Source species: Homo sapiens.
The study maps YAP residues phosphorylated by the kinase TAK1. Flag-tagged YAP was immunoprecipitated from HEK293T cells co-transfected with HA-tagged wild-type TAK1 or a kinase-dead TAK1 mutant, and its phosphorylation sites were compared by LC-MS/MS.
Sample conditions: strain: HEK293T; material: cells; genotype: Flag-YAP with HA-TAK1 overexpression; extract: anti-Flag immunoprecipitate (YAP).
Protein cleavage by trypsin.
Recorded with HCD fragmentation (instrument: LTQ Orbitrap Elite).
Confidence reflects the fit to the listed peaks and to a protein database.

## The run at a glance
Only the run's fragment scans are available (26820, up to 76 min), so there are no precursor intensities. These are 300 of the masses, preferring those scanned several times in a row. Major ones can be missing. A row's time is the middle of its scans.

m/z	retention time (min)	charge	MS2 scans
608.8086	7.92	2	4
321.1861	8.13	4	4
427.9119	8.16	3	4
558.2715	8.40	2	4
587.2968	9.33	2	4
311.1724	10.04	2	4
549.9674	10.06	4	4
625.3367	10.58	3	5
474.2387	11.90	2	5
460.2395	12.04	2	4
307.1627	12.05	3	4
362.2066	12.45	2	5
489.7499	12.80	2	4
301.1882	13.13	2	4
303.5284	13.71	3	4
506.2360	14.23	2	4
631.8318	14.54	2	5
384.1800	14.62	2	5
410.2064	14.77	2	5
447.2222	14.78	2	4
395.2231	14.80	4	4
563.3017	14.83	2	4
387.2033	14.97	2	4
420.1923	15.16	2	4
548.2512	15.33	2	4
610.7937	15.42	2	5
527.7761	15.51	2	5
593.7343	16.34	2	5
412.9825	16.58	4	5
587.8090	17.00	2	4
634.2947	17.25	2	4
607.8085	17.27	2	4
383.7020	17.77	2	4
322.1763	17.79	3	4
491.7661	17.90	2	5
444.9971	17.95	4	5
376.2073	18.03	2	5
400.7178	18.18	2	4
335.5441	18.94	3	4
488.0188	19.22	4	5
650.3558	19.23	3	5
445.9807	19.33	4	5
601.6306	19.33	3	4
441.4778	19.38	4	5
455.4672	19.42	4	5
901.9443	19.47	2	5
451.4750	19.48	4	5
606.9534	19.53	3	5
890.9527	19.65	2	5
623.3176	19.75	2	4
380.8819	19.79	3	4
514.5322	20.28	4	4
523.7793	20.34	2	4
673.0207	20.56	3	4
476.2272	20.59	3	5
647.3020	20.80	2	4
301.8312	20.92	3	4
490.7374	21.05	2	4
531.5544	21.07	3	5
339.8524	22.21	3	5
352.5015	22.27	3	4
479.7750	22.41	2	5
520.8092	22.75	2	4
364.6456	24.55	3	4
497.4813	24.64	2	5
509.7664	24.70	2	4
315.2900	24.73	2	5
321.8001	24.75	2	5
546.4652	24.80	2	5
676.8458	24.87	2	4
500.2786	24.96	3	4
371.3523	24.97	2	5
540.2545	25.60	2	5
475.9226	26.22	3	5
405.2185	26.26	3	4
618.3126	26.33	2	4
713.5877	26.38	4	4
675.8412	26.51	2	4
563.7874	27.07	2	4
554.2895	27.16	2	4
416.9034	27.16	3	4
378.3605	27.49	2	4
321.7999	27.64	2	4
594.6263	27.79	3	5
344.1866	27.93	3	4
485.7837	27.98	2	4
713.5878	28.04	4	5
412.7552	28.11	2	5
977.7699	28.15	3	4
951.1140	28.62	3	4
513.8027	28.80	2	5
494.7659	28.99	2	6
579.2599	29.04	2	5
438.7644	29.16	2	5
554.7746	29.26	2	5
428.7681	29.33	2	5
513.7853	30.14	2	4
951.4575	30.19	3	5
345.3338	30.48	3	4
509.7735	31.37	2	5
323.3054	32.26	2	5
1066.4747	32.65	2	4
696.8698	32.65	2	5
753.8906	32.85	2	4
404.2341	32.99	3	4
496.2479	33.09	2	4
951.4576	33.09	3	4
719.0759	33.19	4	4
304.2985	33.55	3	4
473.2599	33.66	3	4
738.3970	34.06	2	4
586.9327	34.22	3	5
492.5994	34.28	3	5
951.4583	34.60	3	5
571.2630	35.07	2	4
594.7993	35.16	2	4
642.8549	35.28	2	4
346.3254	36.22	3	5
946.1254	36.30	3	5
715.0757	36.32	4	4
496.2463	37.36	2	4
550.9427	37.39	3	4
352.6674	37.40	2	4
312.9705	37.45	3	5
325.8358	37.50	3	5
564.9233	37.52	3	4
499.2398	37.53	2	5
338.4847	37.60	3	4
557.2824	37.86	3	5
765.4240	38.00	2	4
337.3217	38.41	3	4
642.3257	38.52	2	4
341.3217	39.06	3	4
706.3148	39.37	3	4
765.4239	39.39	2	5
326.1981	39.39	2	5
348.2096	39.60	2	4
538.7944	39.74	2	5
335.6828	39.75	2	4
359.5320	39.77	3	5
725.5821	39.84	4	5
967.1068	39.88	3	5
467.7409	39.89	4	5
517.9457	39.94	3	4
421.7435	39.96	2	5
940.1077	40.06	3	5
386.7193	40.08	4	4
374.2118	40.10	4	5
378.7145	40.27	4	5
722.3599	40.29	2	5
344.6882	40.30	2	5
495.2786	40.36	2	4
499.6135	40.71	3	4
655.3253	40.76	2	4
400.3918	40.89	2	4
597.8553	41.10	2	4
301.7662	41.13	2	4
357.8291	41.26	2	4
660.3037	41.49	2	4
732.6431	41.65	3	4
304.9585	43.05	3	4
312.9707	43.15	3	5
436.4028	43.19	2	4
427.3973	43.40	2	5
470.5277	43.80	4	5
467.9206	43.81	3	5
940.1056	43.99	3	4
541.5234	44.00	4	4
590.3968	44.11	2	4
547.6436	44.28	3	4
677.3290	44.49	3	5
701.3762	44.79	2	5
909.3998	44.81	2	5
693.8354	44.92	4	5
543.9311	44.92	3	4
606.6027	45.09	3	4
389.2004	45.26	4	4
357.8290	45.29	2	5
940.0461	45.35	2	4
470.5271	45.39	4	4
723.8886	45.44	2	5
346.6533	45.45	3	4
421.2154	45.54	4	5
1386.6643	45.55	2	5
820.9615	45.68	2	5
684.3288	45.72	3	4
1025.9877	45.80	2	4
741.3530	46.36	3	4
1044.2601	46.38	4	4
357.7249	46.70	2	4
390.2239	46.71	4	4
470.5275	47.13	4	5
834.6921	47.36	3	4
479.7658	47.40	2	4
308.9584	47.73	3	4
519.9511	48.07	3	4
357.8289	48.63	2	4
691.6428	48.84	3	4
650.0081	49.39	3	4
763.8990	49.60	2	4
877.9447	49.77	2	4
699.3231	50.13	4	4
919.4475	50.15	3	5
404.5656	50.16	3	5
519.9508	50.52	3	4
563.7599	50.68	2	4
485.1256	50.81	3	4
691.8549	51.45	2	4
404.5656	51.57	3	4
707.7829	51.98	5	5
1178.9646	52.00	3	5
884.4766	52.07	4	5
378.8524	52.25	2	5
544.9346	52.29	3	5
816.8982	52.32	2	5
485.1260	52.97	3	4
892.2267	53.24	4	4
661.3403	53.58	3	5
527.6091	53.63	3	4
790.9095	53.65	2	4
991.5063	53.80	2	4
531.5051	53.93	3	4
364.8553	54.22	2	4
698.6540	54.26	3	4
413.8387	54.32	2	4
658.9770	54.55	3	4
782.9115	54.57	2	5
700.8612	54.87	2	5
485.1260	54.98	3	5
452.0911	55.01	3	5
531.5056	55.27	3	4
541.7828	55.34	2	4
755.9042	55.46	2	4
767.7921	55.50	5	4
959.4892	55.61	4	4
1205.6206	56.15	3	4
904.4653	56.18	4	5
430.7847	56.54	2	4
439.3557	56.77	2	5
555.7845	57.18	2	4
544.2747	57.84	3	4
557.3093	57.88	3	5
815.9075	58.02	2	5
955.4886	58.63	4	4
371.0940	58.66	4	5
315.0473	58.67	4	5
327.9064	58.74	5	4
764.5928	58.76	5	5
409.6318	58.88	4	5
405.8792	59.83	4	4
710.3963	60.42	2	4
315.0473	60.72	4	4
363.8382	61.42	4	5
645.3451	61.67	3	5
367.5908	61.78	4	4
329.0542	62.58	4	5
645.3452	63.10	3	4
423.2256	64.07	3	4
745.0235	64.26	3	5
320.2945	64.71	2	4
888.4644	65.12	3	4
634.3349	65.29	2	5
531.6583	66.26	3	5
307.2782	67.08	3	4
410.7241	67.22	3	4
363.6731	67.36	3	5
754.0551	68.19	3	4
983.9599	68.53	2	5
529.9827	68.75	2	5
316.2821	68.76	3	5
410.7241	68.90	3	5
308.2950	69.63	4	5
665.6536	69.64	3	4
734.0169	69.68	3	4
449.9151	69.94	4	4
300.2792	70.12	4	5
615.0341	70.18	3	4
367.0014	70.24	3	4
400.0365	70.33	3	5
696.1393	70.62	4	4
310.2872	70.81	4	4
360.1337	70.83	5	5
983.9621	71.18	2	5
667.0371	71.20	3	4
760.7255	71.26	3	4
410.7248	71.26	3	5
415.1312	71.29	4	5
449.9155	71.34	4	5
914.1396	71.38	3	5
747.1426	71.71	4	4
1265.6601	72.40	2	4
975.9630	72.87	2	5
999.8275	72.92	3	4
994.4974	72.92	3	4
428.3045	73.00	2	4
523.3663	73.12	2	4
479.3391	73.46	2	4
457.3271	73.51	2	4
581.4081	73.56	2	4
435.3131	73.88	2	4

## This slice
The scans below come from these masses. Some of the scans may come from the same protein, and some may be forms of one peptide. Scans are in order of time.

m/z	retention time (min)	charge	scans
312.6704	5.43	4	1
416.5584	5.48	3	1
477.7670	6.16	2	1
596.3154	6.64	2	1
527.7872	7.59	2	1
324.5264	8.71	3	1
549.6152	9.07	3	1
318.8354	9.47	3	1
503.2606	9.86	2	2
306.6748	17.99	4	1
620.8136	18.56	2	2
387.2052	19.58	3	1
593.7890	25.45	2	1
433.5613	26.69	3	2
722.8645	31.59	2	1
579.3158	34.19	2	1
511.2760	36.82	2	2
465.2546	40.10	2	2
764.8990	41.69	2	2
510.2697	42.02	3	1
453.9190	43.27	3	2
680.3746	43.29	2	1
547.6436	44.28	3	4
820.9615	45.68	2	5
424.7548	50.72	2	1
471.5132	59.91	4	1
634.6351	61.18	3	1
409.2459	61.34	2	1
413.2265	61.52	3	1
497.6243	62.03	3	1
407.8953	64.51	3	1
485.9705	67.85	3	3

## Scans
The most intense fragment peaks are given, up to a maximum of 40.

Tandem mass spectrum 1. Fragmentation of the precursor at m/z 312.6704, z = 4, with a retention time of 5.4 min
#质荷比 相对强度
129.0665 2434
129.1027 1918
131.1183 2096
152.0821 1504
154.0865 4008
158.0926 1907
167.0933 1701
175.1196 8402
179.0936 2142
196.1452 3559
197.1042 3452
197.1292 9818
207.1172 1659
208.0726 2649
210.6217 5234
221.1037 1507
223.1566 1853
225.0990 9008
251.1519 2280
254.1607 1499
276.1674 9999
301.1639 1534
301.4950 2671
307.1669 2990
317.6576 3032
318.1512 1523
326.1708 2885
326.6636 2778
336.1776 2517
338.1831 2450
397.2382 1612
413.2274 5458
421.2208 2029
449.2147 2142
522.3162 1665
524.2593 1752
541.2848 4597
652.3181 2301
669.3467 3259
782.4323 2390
Candidates:
- QLSHLQQHTR (confidence 99%)
Assignments:
276.1674 → y2
225.0990 → int. SH
175.1196 → y1
413.2274 → y3
541.2848 → y4
197.1042 → int. SH-CO
669.3467 → y5
307.1669 → y7^3+
326.1708 → y5-H2O^2+
326.6636 → y5-NH3^2+
336.1776 → y8^3+
338.1831 → int. LSH
782.4323 → y6
652.3181 → y5-NH3
251.1519 → int. HL
449.2147 → b4-NH3
158.0926 → y1-NH3
223.1566 → int. HL-CO
524.2593 → y4-NH3
207.1172 → y3^2+

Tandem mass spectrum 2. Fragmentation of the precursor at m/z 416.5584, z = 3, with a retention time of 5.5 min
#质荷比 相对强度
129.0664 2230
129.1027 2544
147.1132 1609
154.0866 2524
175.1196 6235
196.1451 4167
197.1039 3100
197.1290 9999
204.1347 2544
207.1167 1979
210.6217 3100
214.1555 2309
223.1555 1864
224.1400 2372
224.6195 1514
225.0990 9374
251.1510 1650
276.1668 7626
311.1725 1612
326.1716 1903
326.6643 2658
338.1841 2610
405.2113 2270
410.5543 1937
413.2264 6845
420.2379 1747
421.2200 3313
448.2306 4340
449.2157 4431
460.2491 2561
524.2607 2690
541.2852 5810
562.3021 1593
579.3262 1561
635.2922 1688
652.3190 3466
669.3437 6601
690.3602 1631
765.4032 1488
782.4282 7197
The same neutral mass as scan 1, at another charge and at about the same time. Shared peaks include scan 1's y1, y2, y3, y3^2+, y4, y5 and y6.
Candidates:
- QLSHLQQHTR (confidence 99%)
Assignments:
225.0990 → int. SH
276.1668 → y2
782.4282 → y6
413.2264 → y3
669.3437 → y5
175.1196 → y1
541.2852 → y4
449.2157 → b4-NH3
448.2306 → b4-H2O
652.3190 → y5-NH3
197.1039 → int. SH-CO
524.2607 → y4-NH3
326.6643 → y5-NH3^2+
338.1841 → int. LSH
460.2491 → y7^2+
224.1400 → b2-H2O
214.1555 → a2
207.1167 → y3^2+
410.5543 → parent-H2O^3+
326.1716 → y5-H2O^2+
223.1555 → int. HL-CO
251.1510 → int. HL
690.3602 → b6-NH3
311.1725 → b3-H2O
562.3021 → b5-NH3
579.3262 → b5
224.6195 → b4-H2O^2+
765.4032 → y6-NH3

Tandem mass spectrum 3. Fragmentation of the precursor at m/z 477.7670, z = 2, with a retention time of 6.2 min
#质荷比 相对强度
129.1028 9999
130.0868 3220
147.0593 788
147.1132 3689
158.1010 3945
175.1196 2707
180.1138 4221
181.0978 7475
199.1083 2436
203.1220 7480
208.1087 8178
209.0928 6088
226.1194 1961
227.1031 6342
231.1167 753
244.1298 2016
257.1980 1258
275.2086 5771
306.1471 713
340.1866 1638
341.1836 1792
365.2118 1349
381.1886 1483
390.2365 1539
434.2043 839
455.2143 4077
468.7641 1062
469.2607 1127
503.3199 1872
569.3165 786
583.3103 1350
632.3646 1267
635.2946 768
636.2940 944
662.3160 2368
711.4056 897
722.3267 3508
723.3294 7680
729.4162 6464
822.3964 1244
Candidates:
- QPPEIDKK (confidence 99%)
Assignments:
129.1028 → y1-H2O
208.1087 → b2-H2O
729.4162 → y6
209.0928 → b2-NH3
275.2086 → y2
455.2143 → int. PEID
147.1132 → y1
130.0868 → y1-NH3
662.3160 → b6-H2O
226.1194 → b2
503.3199 → y4
340.1866 → int. PEI
390.2365 → y3
583.3103 → int. PEIDK
365.2118 → y6^2+
632.3646 → y5
257.1980 → y2-H2O
468.7641 → parent-H2O^2+
711.4056 → y6-H2O
434.2043 → b4-H2O
306.1471 → b3-NH3

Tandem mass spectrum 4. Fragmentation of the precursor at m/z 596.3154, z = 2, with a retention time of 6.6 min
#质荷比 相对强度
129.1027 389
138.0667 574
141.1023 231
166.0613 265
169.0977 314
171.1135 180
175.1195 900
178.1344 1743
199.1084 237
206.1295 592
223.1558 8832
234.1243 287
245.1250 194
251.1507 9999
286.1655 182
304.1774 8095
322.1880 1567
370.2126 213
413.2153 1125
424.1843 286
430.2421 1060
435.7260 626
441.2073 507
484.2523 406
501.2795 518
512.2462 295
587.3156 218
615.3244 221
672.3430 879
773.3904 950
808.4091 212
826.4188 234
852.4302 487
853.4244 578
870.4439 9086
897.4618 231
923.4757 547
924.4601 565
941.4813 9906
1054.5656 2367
Candidates:
- HLAPTGNAPASR (confidence 99%)
Assignments:
251.1507 → b2
941.4813 → y10
870.4439 → y9
223.1558 → a2
304.1774 → b3-H2O
1054.5656 → y11
322.1880 → b3
413.2153 → y4-NH3
430.2421 → y4
773.3904 → y8
175.1195 → y1
672.3430 → y7
435.7260 → y9^2+
853.4244 → y9-NH3
924.4601 → y10-NH3
923.4757 → y10-H2O
501.2795 → y5
441.2073 → int. PTGNA
852.4302 → y9-H2O
484.2523 → y5-NH3
169.0977 → int. AP
199.1084 → int. PT
141.1023 → int. AP-CO
615.3244 → y6
587.3156 → parent-H2O^2+
245.1250 → y2-NH3
171.1135 → int. PT-CO

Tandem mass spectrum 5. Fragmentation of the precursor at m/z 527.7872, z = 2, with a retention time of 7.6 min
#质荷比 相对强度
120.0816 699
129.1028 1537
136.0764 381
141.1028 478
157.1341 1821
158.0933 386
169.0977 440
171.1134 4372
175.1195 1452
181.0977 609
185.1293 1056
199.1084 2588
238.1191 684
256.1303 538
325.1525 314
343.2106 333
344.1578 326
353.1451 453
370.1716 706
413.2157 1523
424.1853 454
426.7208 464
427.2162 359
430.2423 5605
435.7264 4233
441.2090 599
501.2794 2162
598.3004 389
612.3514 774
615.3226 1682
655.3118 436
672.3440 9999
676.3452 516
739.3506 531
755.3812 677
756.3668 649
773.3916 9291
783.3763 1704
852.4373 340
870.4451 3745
Against scan 4, the neutral mass is about 137.06 Da lighter. Shared peaks include that scan's y1, y4, y5, y6, y7, y8, y9 and y9^2+. Shifted by that mass: scan 4's b3 to 185.1293 (b2 here).
Candidates:
- LAPTGNAPASR (confidence 99%)
Assignments:
672.3440 → y7
773.3916 → y8
430.2423 → y4
171.1134 → int. PT-CO
435.7264 → y9^2+
870.4451 → y9
199.1084 → int. PT
501.2794 → y5
157.1341 → a2
615.3226 → y6
413.2157 → y4-NH3
175.1195 → y1
185.1293 → b2
370.1716 → int. PTGN
238.1191 → int. PTG-H2O
755.3812 → y8-H2O
756.3668 → y8-NH3
181.0977 → int. PT-H2O
441.2090 → int. PTGNA
256.1303 → int. PTG
141.1028 → int. AP-CO
426.7208 → y9-H2O^2+
169.0977 → int. AP
655.3118 → y7-NH3
598.3004 → y6-NH3
158.0933 → y1-NH3
427.2162 → y9-NH3^2+
852.4373 → y9-H2O
344.1578 → int. TGNA

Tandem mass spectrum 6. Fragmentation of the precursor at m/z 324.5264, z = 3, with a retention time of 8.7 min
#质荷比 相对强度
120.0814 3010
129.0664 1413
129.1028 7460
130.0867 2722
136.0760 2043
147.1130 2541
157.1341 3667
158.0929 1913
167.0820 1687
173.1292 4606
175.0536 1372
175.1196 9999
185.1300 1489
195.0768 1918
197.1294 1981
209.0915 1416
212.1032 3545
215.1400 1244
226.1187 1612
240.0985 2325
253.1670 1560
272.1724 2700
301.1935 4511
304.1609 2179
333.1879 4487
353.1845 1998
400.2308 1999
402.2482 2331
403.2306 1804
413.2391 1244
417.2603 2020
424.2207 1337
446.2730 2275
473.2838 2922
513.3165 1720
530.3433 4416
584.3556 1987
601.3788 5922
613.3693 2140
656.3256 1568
Candidates:
- KDTPLRNK (confidence 90%)
Assignments:
129.1028 → y1-H2O
530.3433 → y4
130.0867 → y1-NH3
147.1130 → y1
417.2603 → y3
400.2308 → y3-NH3
513.3165 → y4-NH3
226.1187 → b2-H2O
424.2207 → b4-H2O
413.2391 → b7^2+

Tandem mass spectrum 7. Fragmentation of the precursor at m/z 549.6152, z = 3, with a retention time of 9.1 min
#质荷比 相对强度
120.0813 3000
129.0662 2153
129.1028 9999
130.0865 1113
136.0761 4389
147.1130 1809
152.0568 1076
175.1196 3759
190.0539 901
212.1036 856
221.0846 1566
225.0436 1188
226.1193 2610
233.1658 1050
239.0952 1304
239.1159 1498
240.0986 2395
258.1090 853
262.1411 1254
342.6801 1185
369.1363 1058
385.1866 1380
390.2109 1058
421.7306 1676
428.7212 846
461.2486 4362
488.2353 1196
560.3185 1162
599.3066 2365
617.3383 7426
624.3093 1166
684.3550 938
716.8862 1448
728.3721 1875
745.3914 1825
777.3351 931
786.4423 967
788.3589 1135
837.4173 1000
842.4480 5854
Candidates:
- QQEQKYPQGVASQR (confidence 99%)
Assignments:
617.3383 → y6
842.4480 → y8
136.0761 → Y immonium
461.2486 → y4
175.1196 → y1
226.1193 → int. PQ
240.0986 → b2-NH3
728.3721 → y7-NH3
745.3914 → y7
421.7306 → y8^2+
239.1159 → b2-H2O
624.3093 → b5-H2O
560.3185 → y5
788.3589 → b6-NH3
390.2109 → y3
258.1090 → int. QE

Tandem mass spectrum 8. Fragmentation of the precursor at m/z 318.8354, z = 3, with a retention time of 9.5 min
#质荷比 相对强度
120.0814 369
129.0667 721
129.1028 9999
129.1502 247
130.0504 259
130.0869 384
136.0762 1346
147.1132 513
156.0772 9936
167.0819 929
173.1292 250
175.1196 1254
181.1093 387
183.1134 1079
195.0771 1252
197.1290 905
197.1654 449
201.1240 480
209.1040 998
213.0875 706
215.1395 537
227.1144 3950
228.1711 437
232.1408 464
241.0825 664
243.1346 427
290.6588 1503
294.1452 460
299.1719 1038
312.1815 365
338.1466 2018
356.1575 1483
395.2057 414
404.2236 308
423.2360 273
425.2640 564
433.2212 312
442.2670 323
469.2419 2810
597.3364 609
Candidates:
- EEVKLEAH (confidence 99%)
Assignments:
156.0772 → y1
227.1144 → y2
469.2419 → y4
338.1466 → y3-H2O
290.6588 → y5-NH3^2+
356.1575 → y3
299.1719 → y5^2+
209.1040 → y2-H2O
241.0825 → b2-H2O
597.3364 → y5
215.1395 → int. LE-CO
228.1711 → int. VK
243.1346 → int. LE
442.2670 → int. KLEA
404.2236 → y7-H2O^2+

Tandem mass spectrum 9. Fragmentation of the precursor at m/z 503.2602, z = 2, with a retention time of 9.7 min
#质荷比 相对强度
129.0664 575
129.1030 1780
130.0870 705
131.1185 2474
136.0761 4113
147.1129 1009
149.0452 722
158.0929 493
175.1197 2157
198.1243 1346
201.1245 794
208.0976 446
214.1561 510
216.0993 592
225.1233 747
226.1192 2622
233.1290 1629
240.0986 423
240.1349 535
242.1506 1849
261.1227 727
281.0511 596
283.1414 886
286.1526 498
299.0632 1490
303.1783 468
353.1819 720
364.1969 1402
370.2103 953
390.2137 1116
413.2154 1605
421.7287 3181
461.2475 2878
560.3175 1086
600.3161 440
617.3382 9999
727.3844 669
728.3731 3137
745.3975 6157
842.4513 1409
Compared with scan 7, the neutral mass is about 641.32 Da lighter. The peaks in common include scan 7's y1, y3, y4, y5, y6, y7, y8 and y8^2+.
Candidates:
- YPQGVASQR (confidence 99%)
Assignments:
617.3382 → y6
745.3975 → y7
136.0761 → Y immonium
421.7287 → y8^2+
728.3731 → y7-NH3
461.2475 → y4
226.1192 → int. PQ
175.1197 → y1
233.1290 → a2
413.2154 → y8-NH3^2+
842.4513 → y8
364.1969 → y7-H2O^2+
198.1243 → int. PQ-CO
390.2137 → y3
560.3175 → y5
283.1414 → int. PQG
261.1227 → b2
727.3844 → y7-H2O
216.0993 → int. SQ
286.1526 → y2-NH3
158.0929 → y1-NH3
303.1783 → y2
600.3161 → y6-NH3

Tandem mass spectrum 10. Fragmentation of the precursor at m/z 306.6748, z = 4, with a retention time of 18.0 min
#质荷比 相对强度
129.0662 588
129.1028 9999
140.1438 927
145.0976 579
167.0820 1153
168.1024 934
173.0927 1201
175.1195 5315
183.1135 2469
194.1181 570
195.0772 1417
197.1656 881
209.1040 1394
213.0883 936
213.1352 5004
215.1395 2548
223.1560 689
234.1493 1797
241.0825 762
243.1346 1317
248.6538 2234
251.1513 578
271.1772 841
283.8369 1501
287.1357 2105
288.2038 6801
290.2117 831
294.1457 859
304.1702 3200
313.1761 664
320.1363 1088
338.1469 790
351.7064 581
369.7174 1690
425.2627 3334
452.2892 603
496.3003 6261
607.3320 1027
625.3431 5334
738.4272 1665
Relative to scan 8, this peptide measures about 269.19 Da heavier. Moved by the same mass: scan 8's y1 to 425.2627 (y3 here), y2 to 496.3003 (y4 here), y3 to 625.3431 (y5 here), y4 to 738.4272 (y6 here).
Candidates:
- EEVKLEAHIR (confidence 99%)
Assignments:
288.2038 → y2
496.3003 → y4
625.3431 → y5
175.1195 → y1
213.1352 → y3^2+
425.2627 → y3
304.1702 → y5-H2O^2+
215.1395 → int. LE-CO
248.6538 → y4^2+
369.7174 → y6^2+
738.4272 → y6
209.1040 → int. AH
243.1346 → int. LE
320.1363 → int. EAH-H2O
607.3320 → y5-H2O
271.1772 → y2-NH3
338.1469 → int. EAH
241.0825 → b2-H2O
223.1560 → int. HI-CO
313.1761 → y5^2+
251.1513 → int. HI

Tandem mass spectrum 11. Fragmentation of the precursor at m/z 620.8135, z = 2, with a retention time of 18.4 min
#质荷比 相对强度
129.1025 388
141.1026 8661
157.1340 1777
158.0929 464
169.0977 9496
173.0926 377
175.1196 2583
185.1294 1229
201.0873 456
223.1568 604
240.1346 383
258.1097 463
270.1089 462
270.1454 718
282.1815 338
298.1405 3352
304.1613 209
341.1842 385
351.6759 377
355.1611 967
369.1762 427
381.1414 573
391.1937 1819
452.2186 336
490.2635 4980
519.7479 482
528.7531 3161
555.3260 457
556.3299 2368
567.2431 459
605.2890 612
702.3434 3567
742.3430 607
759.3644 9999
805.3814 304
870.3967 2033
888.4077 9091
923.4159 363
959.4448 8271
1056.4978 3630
Candidates:
- IAPAEGPDVSER (confidence 99%)
Assignments:
759.3644 → y7
169.0977 → int. AP
888.4077 → y8
141.1026 → int. AP-CO
959.4448 → y9
490.2635 → y4
1056.4978 → y10
702.3434 → y6
298.1405 → int. PAE
528.7531 → y10^2+
175.1196 → y1
870.3967 → y8-H2O
391.1937 → y3
157.1340 → a2
185.1294 → b2
355.1611 → int. PAEG
605.2890 → y5
742.3430 → y7-NH3
519.7479 → y10-H2O^2+
158.0929 → y1-NH3
258.1097 → int. AEG
270.1089 → int. GPD
567.2431 → int. PAEGPD
201.0873 → int. AE
369.1762 → int. APAE
240.1346 → int. APA
173.0926 → int. AE-CO
351.6759 → y6^2+
282.1815 → b3
452.2186 → int. PAEGP
304.1613 → y2

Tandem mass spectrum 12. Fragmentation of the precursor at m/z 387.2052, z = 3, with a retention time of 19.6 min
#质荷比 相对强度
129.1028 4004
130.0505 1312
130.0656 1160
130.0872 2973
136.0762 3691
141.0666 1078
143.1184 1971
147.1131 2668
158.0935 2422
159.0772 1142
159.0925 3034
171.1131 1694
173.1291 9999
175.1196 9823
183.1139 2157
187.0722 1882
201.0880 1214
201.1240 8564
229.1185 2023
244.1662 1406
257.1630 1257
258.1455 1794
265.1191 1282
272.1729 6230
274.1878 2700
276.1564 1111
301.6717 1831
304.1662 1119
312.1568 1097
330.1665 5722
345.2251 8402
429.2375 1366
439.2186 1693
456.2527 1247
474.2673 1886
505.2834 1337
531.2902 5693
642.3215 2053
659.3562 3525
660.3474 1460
Candidates:
- TVEVAEGEAVR (confidence 99%)
Assignments:
173.1291 → a2
175.1196 → y1
201.1240 → b2
345.2251 → y3
330.1665 → b3
531.2902 → y5
274.1878 → y2
158.0935 → y1-NH3
183.1139 → b2-H2O
642.3215 → y6-H2O
229.1185 → int. VE
143.1184 → int. VA-CO
474.2673 → y4
187.0722 → int. EG
171.1131 → int. VA
429.2375 → b4
257.1630 → y2-NH3
456.2527 → y4-H2O
201.0880 → int. AE
159.0772 → int. EG-CO
312.1568 → b3-H2O

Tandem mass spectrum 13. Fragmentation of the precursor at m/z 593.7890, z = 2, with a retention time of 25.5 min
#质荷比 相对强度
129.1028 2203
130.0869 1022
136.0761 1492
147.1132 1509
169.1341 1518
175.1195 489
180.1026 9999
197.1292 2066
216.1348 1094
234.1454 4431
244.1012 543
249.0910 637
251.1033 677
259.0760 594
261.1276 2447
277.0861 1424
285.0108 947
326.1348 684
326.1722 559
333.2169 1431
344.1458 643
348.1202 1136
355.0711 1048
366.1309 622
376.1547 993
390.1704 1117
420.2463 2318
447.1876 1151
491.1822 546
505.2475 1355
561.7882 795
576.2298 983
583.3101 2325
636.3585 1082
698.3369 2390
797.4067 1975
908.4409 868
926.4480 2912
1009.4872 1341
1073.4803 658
Candidates:
- IM[Oxidation]EVDYSVSK (confidence 99%)
Assignments:
234.1454 → y2
926.4480 → y8
261.1276 → b2
698.3369 → y6
583.3101 → y5
420.2463 → y4
129.1028 → y1-H2O
197.1292 → b2-CH4SO
797.4067 → y7
147.1132 → y1
136.0761 → Y immonium
333.2169 → y3
277.0861 → int. M[Oxidation]E
1009.4872 → y9-CH4SO
348.1202 → int. DYS-H2O
390.1704 → b3
216.1348 → y2-H2O
130.0869 → y1-NH3
376.1547 → int. M[Oxidation]EV
908.4409 → y8-H2O
561.7882 → parent-CH4SO^2+
326.1348 → int. EVD-H2O
251.1033 → int. YS
1073.4803 → y9
344.1458 → int. EVD
249.0910 → int. M[Oxidation]E-CO
366.1309 → int. DYS
259.0760 → int. M[Oxidation]E-H2O
326.1722 → b3-CH4SO
491.1822 → int. M[Oxidation]EVD

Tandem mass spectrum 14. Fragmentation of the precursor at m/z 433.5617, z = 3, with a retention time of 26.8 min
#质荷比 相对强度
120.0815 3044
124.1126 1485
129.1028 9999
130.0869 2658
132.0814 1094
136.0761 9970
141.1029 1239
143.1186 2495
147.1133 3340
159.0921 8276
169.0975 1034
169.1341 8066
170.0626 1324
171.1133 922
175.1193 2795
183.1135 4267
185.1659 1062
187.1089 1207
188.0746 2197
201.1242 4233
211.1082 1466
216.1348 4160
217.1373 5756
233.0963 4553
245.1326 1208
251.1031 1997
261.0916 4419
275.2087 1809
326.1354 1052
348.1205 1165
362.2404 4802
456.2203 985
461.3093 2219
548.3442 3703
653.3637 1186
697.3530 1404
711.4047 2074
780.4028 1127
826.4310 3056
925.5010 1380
Candidates:
- IMEVDYSVSKK (confidence 99%)
Assignments:
129.1028 → y1-H2O
136.0761 → Y immonium
217.1373 → a2
362.2404 → y3
548.3442 → y5
147.1133 → y1
826.4310 → y7
130.0869 → y1-NH3
461.3093 → y4
711.4047 → y6
275.2087 → y2
925.5010 → y8
245.1326 → b2

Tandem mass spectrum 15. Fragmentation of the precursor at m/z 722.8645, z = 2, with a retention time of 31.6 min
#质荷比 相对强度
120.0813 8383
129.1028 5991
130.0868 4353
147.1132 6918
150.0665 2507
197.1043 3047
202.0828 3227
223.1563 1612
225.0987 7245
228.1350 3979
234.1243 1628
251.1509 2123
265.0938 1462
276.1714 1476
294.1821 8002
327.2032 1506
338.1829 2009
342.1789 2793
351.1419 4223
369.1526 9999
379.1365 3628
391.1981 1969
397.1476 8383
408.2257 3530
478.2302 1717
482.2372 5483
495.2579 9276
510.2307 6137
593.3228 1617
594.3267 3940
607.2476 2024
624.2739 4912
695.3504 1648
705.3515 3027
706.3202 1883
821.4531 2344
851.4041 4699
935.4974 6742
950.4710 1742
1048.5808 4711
Candidates:
- GDSHLNVQVSNFK (confidence 99%)
Assignments:
369.1526 → a4
495.2579 → y4
120.0813 → F immonium
397.1476 → b4
294.1821 → y2
225.0987 → int. SH
147.1132 → y1
935.4974 → y8
510.2307 → b5
129.1028 → y1-H2O
482.2372 → a5
624.2739 → b6
1048.5808 → y9
851.4041 → b8
130.0868 → y1-NH3
228.1350 → int. LN
594.3267 → y5
379.1365 → b4-H2O
408.2257 → y3
202.0828 → int. SN
197.1043 → int. SH-CO
705.3515 → y6-NH3
342.1789 → int. NVQ
821.4531 → y7
251.1509 → int. HL
607.2476 → b6-NH3
338.1829 → int. SHL
391.1981 → y3-NH3
706.3202 → b7-NH3
950.4710 → b9
478.2302 → y4-NH3
593.3228 → y10^2+
223.1563 → int. HL-CO
327.2032 → int. LNV
276.1714 → y2-H2O

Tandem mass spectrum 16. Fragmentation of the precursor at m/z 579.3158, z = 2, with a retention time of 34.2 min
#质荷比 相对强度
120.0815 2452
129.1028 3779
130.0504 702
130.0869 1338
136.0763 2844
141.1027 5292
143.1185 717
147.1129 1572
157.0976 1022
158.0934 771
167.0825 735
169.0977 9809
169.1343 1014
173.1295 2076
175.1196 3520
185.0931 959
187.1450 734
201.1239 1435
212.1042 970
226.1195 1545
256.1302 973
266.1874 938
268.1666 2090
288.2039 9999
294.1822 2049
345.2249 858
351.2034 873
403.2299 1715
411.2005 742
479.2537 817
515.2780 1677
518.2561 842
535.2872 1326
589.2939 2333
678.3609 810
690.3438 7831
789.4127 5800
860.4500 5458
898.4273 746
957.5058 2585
Candidates:
- LSPAVTADDLR (confidence 99%)
Assignments:
288.2039 → y2
169.0977 → int. PA
690.3438 → y6
789.4127 → y7
860.4500 → y8
141.1027 → int. PA-CO
175.1196 → y1
957.5058 → y9
589.2939 → y5
268.1666 → int. PAV
173.1295 → a2
403.2299 → y3
201.1239 → b2
157.0976 → int. SP-CO
256.1302 → int. SPA
185.0931 → int. SP
351.2034 → b4-H2O
518.2561 → y4
479.2537 → y9^2+
158.0934 → y1-NH3
167.0825 → int. SP-H2O

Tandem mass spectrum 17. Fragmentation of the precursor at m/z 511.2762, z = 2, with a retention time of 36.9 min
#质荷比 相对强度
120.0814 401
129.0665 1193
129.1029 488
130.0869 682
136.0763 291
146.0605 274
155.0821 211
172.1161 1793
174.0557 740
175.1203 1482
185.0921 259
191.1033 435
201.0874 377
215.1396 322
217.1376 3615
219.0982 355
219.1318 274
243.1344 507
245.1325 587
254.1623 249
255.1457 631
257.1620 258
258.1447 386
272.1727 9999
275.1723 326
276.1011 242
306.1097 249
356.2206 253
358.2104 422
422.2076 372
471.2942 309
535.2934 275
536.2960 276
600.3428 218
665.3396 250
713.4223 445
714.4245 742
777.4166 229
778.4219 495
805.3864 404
Candidates:
- MILEIM[Oxidation]QK (confidence 99%)
Assignments:
217.1376 → a2
130.0869 → y1-NH3
245.1325 → b2
129.1029 → y1-H2O
713.4223 → y6-CH4SO
358.2104 → y3-CH4SO
258.1447 → y2-NH3
422.2076 → y3
275.1723 → y2
471.2942 → y4-CH4SO
535.2934 → y4
257.1620 → y2-H2O
356.2206 → int. ILE
777.4166 → y6
600.3428 → b5

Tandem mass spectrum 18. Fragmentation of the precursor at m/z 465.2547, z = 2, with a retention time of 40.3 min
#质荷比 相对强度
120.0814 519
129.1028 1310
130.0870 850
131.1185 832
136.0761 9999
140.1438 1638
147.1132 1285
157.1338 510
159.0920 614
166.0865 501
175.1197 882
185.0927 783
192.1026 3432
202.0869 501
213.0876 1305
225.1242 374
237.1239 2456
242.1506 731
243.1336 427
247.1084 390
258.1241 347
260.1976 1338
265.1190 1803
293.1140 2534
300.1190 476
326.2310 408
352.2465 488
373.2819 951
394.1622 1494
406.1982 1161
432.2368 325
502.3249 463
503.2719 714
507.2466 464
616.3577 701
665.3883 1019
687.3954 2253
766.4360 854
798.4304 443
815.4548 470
Candidates:
- YTYLLEK (confidence 95%)
Assignments:
136.0761 → Y immonium
237.1239 → a2
265.1190 → b2
129.1028 → y1-H2O
147.1132 → y1
665.3883 → y5
766.4360 → y6
130.0870 → y1-NH3
502.3249 → y4
247.1084 → b2-H2O

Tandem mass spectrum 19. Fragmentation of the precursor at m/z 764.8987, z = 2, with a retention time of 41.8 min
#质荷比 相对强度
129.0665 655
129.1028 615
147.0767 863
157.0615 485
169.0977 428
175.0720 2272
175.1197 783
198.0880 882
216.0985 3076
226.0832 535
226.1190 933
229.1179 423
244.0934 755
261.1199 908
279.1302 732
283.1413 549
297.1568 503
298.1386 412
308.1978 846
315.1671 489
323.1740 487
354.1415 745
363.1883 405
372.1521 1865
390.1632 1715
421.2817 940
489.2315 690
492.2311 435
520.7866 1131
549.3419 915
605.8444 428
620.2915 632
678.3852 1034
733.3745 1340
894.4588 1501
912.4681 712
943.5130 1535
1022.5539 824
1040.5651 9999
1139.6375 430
Candidates:
- SSSQVPPILQETDK (confidence 99%)
Assignments:
1040.5651 → y9
216.0985 → int. SQ
175.0720 → b2
372.1521 → b4-H2O
390.1632 → b4
943.5130 → y8
733.3745 → y6
520.7866 → y9^2+
678.3852 → int. PPILQE
421.2817 → int. PPIL
549.3419 → int. PPILQ
198.0880 → int. SQ-H2O
147.0767 → a2
308.1978 → int. PPI
1022.5539 → y9-H2O
244.0934 → b3-H2O
489.2315 → b5
620.2915 → y5
129.1028 → y1-H2O
297.1568 → int. SQV-H2O
315.1671 → int. SQV
157.0615 → b2-H2O
492.2311 → y4
1139.6375 → y10
363.1883 → y3

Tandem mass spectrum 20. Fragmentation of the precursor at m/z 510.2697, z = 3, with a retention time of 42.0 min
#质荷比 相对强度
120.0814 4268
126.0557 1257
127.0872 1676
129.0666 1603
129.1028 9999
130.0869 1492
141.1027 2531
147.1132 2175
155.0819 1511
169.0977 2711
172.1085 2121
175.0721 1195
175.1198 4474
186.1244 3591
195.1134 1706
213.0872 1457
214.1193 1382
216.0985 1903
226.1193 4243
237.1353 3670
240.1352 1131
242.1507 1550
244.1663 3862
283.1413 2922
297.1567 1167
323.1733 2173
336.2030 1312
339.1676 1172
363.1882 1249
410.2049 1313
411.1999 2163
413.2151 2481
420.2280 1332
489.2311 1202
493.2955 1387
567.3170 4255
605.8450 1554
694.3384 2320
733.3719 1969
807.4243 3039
Same neutral mass as scan 19, at another charge and at about the same time. The peaks in common include scan 19's b2, b5, y3 and y6.
Candidates:
- SSSQVPPILQETDK (confidence 90%)
Assignments:
129.1028 → y1-H2O
147.1132 → y1
733.3719 → y6
130.0869 → y1-NH3
363.1882 → y3
489.2311 → b5
175.0721 → b2

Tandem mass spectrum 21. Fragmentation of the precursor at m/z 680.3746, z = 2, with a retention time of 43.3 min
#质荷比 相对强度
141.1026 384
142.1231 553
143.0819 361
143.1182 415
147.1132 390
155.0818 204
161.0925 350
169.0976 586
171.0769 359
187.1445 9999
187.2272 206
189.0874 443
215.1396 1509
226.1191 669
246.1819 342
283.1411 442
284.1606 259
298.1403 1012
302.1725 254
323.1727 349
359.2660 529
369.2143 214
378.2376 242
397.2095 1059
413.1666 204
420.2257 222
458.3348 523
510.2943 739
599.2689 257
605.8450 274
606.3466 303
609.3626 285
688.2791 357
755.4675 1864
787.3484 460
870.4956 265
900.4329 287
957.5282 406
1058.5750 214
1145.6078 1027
Candidates:
- TISTSDPAEVLVK (confidence 99%)
Assignments:
187.1445 → a2
755.4675 → y7
215.1396 → b2
397.2095 → int. PAEV
1145.6078 → y11
298.1403 → int. PAE
510.2943 → int. PAEVL
169.0976 → int. PA
359.2660 → y3
458.3348 → y4
189.0874 → int. ST
957.5282 → y9
147.1132 → y1
141.1026 → int. PA-CO
171.0769 → int. ST-H2O
161.0925 → int. ST-CO
246.1819 → y2
609.3626 → int. PAEVLV
870.4956 → y8
284.1606 → b3-H2O
302.1725 → b3
378.2376 → y7^2+
1058.5750 → y10
413.1666 → int. DPAE

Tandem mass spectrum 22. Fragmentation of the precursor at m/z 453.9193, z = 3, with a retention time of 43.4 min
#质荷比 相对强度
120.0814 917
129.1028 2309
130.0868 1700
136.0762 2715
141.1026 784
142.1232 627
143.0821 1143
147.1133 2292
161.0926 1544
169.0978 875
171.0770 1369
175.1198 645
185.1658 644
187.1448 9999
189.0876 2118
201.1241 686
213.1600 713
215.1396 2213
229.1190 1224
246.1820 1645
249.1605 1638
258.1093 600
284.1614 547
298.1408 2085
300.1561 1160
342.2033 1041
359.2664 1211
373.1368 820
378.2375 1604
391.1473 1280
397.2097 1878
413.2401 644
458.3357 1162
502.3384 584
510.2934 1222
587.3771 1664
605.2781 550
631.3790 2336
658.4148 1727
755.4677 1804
Same neutral mass as scan 21, in a different charge state and at about the same time. Shared peaks include scan 21's b2, y1, y2, y3, y4, y7 and y7^2+.
Candidates:
- TISTSDPAEVLVK (confidence 99%)
Assignments:
187.1448 → a2
129.1028 → y1-H2O
147.1133 → y1
215.1396 → b2
189.0876 → int. ST
298.1408 → int. PAE
397.2097 → int. PAEV
755.4677 → y7
658.4148 → y6
130.0868 → y1-NH3
587.3771 → y5
246.1820 → y2
378.2375 → y7^2+
161.0926 → int. ST-CO
171.0770 → int. ST-H2O
391.1473 → int. STSD
229.1190 → int. EV
510.2934 → int. PAEVL
359.2664 → y3
458.3357 → y4
300.1561 → int. AEV
342.2033 → int. EVL
169.0978 → int. PA
141.1026 → int. PA-CO
213.1600 → int. VL
201.1241 → int. IS
185.1658 → int. VL-CO
413.2401 → int. AEVL
605.2781 → b6
284.1614 → b3-H2O

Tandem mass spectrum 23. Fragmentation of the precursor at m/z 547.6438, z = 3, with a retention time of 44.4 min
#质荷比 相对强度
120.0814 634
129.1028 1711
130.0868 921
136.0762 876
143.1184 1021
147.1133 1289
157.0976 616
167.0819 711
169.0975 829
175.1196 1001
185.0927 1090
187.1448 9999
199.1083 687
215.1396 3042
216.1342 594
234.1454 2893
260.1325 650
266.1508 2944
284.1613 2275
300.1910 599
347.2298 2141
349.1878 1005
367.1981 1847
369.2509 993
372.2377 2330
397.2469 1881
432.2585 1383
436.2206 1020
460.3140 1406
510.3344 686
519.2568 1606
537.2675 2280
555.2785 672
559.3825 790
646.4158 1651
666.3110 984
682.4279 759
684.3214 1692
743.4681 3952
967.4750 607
Candidates:
- TLPPATSTEPSVILSK (confidence 99%)
Assignments:
187.1448 → a2
743.4681 → y7
215.1396 → b2
266.1508 → int. PPA
234.1454 → y2
372.2377 → y7^2+
284.1613 → int. PSV
347.2298 → y3
397.2469 → int. PSVI
367.1981 → int. PPAT
129.1028 → y1-H2O
646.4158 → y6
460.3140 → y4
147.1133 → y1
185.0927 → int. PS
130.0868 → y1-NH3
169.0975 → int. PA
559.3825 → y5
167.0819 → int. PS-H2O
555.2785 → int. PPATST
157.0976 → int. PS-CO
300.1910 → int. SVI
216.1342 → y2-H2O

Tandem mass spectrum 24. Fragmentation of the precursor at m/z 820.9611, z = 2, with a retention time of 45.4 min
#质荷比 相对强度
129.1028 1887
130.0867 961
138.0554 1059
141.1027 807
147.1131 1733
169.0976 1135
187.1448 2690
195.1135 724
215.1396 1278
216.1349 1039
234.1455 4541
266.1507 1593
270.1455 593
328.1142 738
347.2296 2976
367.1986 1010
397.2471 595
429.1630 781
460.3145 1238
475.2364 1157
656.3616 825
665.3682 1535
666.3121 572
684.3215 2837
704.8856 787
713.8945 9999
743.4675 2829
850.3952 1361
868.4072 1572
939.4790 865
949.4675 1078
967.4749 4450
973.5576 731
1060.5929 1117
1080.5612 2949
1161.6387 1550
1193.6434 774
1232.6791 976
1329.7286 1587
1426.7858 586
Same neutral mass as scan 23, in a different charge state. The peaks in common include scan 23's b2, y1, y2, y3, y4 and y7.
Candidates:
- TLPPATSTEPSVILSK (confidence 99%)
Assignments:
713.8945 → y14^2+
234.1455 → y2
347.2296 → y3
743.4675 → y7
187.1448 → a2
129.1028 → y1-H2O
147.1131 → y1
266.1507 → int. PPA
1329.7286 → y13
1161.6387 → y11
665.3682 → y13^2+
215.1396 → b2
460.3145 → y4
169.0976 → int. PA
1060.5929 → y10
216.1349 → y2-H2O
367.1986 → int. PPAT
1232.6791 → y12
130.0867 → y1-NH3
656.3616 → y13-H2O^2+
141.1027 → int. PA-CO
704.8856 → y14-H2O^2+
973.5576 → y9
195.1135 → int. PP
397.2471 → int. PSVI
270.1455 → int. PAT
1426.7858 → y14

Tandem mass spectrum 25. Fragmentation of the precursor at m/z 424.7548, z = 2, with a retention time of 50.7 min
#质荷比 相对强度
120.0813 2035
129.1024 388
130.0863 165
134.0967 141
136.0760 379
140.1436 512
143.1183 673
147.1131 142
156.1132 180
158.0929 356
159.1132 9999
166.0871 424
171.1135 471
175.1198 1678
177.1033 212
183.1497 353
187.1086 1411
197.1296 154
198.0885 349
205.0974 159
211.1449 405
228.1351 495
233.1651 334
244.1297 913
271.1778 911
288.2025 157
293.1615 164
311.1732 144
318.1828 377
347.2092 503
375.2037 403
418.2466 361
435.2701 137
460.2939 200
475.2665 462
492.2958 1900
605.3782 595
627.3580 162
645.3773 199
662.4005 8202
Candidates:
- SVGLGFLR (confidence 99%)
Assignments:
159.1132 → a2
662.4005 → y6
120.0813 → F immonium
492.2958 → y4
175.1198 → y1
187.1086 → b2
244.1297 → b3
271.1778 → y2-NH3
143.1183 → int. GL-CO
605.3782 → y5
228.1351 → int. GLG
171.1135 → int. GL
475.2665 → y4-NH3
375.2037 → int. GLGF
318.1828 → int. LGF
418.2466 → y3-NH3
158.0929 → y1-NH3
177.1033 → int. GF-CO
645.3773 → y6-NH3
205.0974 → int. GF
288.2025 → y2
435.2701 → y3

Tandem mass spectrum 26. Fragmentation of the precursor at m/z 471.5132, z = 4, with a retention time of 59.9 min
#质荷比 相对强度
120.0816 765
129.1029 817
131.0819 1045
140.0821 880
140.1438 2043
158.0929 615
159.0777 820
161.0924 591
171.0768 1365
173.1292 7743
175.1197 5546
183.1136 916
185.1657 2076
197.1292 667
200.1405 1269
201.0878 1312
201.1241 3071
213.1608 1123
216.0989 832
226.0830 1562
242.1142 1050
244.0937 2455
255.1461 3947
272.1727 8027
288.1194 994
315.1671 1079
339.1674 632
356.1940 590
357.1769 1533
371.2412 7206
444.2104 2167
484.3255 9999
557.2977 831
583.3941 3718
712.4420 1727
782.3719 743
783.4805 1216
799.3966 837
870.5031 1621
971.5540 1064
Candidates:
- TVNELQNLTSAEVIVPR (confidence 99%)
Assignments:
484.3255 → y4
272.1727 → y2
173.1292 → a2
371.2412 → y3
175.1197 → y1
255.1461 → y2-NH3
583.3941 → y5
201.1241 → b2
244.0937 → int. NE
444.2104 → b4
185.1657 → int. VI-CO
712.4420 → y6
870.5031 → y8
226.0830 → int. NE-H2O
357.1769 → int. NEL
201.0878 → int. AE
783.4805 → y7
213.1608 → int. VI
315.1671 → b3
971.5540 → y9
131.0819 → int. SA-CO
288.1194 → int. SAE
183.1136 → b2-H2O
799.3966 → b7
216.0989 → int. NE-CO
557.2977 → b5
159.0777 → int. SA
782.3719 → b7-NH3
197.1292 → int. VP
339.1674 → int. NEL-H2O
158.0929 → y1-NH3
356.1940 → int. LQN

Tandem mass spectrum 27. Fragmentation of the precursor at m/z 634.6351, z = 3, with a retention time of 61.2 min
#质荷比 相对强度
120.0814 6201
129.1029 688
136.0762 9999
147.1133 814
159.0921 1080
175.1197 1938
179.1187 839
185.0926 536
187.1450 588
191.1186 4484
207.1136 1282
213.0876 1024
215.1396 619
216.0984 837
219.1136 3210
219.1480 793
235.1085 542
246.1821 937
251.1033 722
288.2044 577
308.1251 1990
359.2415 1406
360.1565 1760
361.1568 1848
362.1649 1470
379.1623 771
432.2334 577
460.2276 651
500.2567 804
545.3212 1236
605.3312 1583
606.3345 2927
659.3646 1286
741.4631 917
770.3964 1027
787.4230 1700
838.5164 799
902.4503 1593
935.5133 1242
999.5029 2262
Candidates:
- SGYAFVDYPDQNWAIR (confidence 99%)
Assignments:
136.0762 → Y immonium
120.0814 → F immonium
191.1186 → int. AF-CO
219.1136 → int. AF
999.5029 → y8
308.1251 → b3
175.1197 → y1
787.4230 → y6
902.4503 → y7
359.2415 → y3
659.3646 → y5
207.1136 → int. YA-CO
545.3212 → y4
159.0921 → W immonium
770.3964 → y6-NH3
213.0876 → int. PD
500.2567 → y8^2+
379.1623 → b4
288.2044 → y2
235.1085 → int. YA
185.0926 → int. PD-CO

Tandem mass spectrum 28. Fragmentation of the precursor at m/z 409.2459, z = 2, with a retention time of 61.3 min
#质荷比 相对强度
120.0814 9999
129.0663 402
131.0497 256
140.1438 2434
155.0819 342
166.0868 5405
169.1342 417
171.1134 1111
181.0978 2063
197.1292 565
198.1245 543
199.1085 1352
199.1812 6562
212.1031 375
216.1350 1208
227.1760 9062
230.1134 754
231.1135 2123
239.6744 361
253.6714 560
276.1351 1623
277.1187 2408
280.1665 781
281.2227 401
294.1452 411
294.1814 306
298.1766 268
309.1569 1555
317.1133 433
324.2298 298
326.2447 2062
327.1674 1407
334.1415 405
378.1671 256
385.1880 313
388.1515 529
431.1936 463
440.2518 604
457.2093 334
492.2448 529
Candidates:
- LLVPTQF (confidence 75%)
- ILVPTQF (confidence 10%)
- other (confidence 15%)
I/L variants: identical fragment masses.
Assignments (top candidate):
120.0814 → F immonium
227.1760 → b2
199.1812 → a2
166.0868 → y1
277.1187 → y2-NH3
181.0978 → int. PT-H2O
326.2447 → b3
276.1351 → y2-H2O
309.1569 → int. PTQ-H2O
327.1674 → int. PTQ
199.1085 → int. PT
171.1134 → int. PT-CO
280.1665 → int. VPT-H2O
230.1134 → int. TQ
197.1292 → int. VP
492.2448 → y4
169.1342 → int. VP-CO
294.1452 → y2
212.1031 → int. TQ-H2O
298.1766 → int. VPT
378.1671 → y3-NH3

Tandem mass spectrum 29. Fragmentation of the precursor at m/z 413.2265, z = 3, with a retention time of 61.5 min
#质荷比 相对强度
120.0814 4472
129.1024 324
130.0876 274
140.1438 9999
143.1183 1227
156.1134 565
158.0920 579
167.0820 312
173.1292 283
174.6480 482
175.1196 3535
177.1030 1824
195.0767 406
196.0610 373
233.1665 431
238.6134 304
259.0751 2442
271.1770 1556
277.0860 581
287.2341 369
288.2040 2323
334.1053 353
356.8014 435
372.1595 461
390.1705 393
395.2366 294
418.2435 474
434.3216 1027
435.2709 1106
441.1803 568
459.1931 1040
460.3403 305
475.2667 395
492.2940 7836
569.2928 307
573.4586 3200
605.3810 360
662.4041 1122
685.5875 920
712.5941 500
Compared with scan 25, the neutral mass is about 389.16 Da heavier. Shared peaks include that scan's y1, y2, y3, y4, y5 and y6.
Candidates:
- EM[Oxidation]LSVGLGFLR (confidence 99%)
Assignments:
492.2940 → y4
120.0814 → F immonium
175.1196 → y1
259.0751 → b2-H2O
288.2040 → y2
271.1770 → y2-NH3
662.4041 → y6
435.2709 → y3
459.1931 → b4-H2O
277.0860 → b2
158.0920 → y1-NH3
418.2435 → y3-NH3
372.1595 → b3-H2O
475.2667 → y4-NH3
390.1705 → b3
605.3810 → y5
569.2928 → b6-CH4SO

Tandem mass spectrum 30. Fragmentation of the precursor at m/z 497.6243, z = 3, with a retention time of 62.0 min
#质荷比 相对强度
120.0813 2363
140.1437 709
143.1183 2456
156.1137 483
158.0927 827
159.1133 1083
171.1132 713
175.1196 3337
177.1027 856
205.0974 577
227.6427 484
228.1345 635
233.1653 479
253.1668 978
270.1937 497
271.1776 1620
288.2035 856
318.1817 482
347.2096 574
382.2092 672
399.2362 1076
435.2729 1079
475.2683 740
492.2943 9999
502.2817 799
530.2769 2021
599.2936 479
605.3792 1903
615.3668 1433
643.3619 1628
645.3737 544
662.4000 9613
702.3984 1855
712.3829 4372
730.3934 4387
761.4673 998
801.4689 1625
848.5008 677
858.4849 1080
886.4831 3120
Compared with scan 25, this peptide measures about 642.36 Da heavier. The peaks in common include that scan's y1, y2, y3, y4, y5 and y6. Moved by the same mass: that scan's b3 to 886.4831 (b8 here).
Candidates:
- LREMLSVGLGFLR (confidence 99%)
Assignments:
492.2943 → y4
662.4000 → y6
730.3934 → b6
712.3829 → b6-H2O
175.1196 → y1
886.4831 → b8
143.1183 → int. GL-CO
120.0813 → F immonium
530.2769 → b4
605.3792 → y5
702.3984 → a6
643.3619 → b5
271.1776 → y2-NH3
615.3668 → a5
858.4849 → a8
435.2729 → y3
399.2362 → b3
761.4673 → y7
253.1668 → b2-NH3
288.2035 → y2
177.1027 → int. GF-CO
158.0927 → y1-NH3
502.2817 → a4
475.2683 → y4-NH3
171.1132 → int. GL
848.5008 → y8
382.2092 → b3-NH3
228.1345 → int. GLG
205.0974 → int. GF
645.3737 → y6-NH3
270.1937 → b2
318.1817 → int. LGF

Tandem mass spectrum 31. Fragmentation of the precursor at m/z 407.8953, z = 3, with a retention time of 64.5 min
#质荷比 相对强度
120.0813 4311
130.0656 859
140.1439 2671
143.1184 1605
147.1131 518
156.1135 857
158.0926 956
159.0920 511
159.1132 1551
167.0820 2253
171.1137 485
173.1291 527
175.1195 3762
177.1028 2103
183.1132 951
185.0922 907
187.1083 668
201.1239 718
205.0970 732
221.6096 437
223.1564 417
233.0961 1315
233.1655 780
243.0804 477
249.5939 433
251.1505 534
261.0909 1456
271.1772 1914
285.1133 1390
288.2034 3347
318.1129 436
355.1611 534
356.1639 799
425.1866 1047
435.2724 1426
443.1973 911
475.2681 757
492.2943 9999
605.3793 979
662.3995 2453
Relative to scan 29, this peptide measures about 15.99 Da lighter. Recurring here: scan 29's y1, y2, y3, y4, y5 and y6. Shifted by that mass: that scan's b2 to 261.0909.
Candidates:
- EMLSVGLGFLR (confidence 99%)
Assignments:
492.2943 → y4
120.0813 → F immonium
175.1195 → y1
288.2034 → y2
662.3995 → y6
177.1028 → int. GF-CO
271.1772 → y2-NH3
143.1184 → int. GL-CO
159.1132 → int. SV-CO
261.0909 → b2
435.2724 → y3
233.0961 → a2
605.3793 → y5
158.0926 → y1-NH3
183.1132 → int. LS-H2O
443.1973 → b4-H2O
356.1639 → b3-H2O
475.2681 → y4-NH3
205.0970 → int. GF
201.1239 → int. LS
187.1083 → int. SV
173.1291 → int. LS-CO
171.1137 → int. GL
243.0804 → b2-H2O

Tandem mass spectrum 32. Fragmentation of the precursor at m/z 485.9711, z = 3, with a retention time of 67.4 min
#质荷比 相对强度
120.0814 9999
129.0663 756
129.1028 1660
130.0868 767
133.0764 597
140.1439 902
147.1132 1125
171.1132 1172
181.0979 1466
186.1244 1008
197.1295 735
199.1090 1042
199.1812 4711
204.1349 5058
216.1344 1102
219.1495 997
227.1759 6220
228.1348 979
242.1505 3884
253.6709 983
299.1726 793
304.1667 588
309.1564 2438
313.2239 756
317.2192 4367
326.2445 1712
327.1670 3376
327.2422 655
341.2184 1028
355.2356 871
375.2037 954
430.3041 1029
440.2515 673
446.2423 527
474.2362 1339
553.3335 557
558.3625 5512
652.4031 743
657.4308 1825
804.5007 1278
Candidates:
- ILVPTQFVGAIIGK (confidence 50%)
- LLVPTQFVGAIIGK (confidence 50%)
I/L variants: identical fragment masses.
Assignments (top candidate):
120.0814 → F immonium
227.1759 → b2
558.3625 → y6
204.1349 → y2
199.1812 → a2
317.2192 → y3
242.1505 → int. GAI
327.1670 → int. PTQ
309.1564 → int. PTQ-H2O
657.4308 → y7
326.2445 → b3
129.1028 → y1-H2O
181.0979 → int. PT-H2O
474.2362 → int. PTQF
804.5007 → y8
171.1132 → int. IG
147.1132 → y1
199.1090 → int. PT
430.3041 → y4
341.2184 → int. VGAI
186.1244 → y2-H2O
228.1348 → int. VGA
375.2037 → int. QFV
355.2356 → int. GAII
130.0868 → y1-NH3
129.0663 → int. GA
652.4031 → b6
197.1295 → int. VP
304.1667 → int. FVG

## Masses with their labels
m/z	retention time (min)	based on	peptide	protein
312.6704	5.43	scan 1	QLSHLQQHTR	ZNF384 (or a close relative)
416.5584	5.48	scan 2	QLSHLQQHTR	ZNF384 (or a close relative)
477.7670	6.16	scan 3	QPPEIDKK	MTDH
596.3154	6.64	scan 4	HLAPTGNAPASR	PABPC4 (or a close relative)
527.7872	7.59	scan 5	LAPTGNAPASR	PABPC4 (or a close relative)
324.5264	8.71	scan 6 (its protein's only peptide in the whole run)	KDTPLRNK	EXO1 (rests on one peptide)
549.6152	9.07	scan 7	QQEQKYPQGVASQR	IGF2BP2
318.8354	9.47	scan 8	EEVKLEAH	IGF2BP2 (or a close relative)
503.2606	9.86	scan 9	YPQGVASQR	IGF2BP2
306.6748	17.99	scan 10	EEVKLEAHIR	IGF2BP2 (or a close relative)
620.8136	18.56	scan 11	IAPAEGPDVSER	IGF2BP2
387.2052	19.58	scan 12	TVEVAEGEAVR	MTDH
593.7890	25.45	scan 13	IM[Oxidation]EVDYSVSK	IGF2BP2
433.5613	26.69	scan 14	IMEVDYSVSKK	IGF2BP2
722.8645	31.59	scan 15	GDSHLNVQVSNFK	MTDH
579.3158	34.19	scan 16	LSPAVTADDLR	IGF2BP2
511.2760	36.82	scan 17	MILEIM[Oxidation]QK	IGF2BP2
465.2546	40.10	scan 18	YTYLLEK	MYO16
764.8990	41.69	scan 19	SSSQVPPILQETDK	MTDH
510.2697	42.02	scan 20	SSSQVPPILQETDK	MTDH
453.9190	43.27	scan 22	TISTSDPAEVLVK	MTDH
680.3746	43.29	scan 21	TISTSDPAEVLVK	MTDH
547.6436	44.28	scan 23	TLPPATSTEPSVILSK	MTDH
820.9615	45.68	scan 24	TLPPATSTEPSVILSK	MTDH
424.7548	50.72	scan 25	SVGLGFLR	MTDH
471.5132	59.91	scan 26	TVNELQNLTSAEVIVPR	IGF2BP2
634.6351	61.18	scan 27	SGYAFVDYPDQNWAIR	IGF2BP2
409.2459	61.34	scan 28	LLVPTQF (I or L uncertain)	IGF2BP2 (or a close relative)
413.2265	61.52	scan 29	EM[Oxidation]LSVGLGFLR	MTDH
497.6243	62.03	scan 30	LREMLSVGLGFLR	MTDH
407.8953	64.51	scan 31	EMLSVGLGFLR	MTDH
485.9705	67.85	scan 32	ILVPTQFVGAIIGK (I or L uncertain)	IGF2BP2 (or a close relative)

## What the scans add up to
- Scans 3, 12, 15, 19, 20, 21, 22, 23, 24, 25, 29, 30 and 31: 9 peptides of Protein LYRIC (MTDH, Q86UE4). These scans cover residues 21-33, 132-142, 151-158, 249-261, 492-504, 511-526 and 532-545 of its 582 residues.
- Scans 4 and 5: 2 peptides of Isoform 2 of Polyadenylate-binding protein 4 (PABPC4, Q13310-2). These scans cover residues 464-475 of its 631 residues. Each could also come from a close relative.
- Scans 7, 8, 9, 10, 11, 13, 14, 16, 17, 26, 27, 28 and 32: 13 peptides of Insulin-like growth factor 2 mRNA-binding protein 2 (IGF2BP2, Q9Y6M1). These scans cover residues 10-20, 38-53, 68-78, 198-211, 257-264, 463-474, 506-515, 531-547 and 584-597 of its 599 residues. 4 of the peptides could also come from a close relative.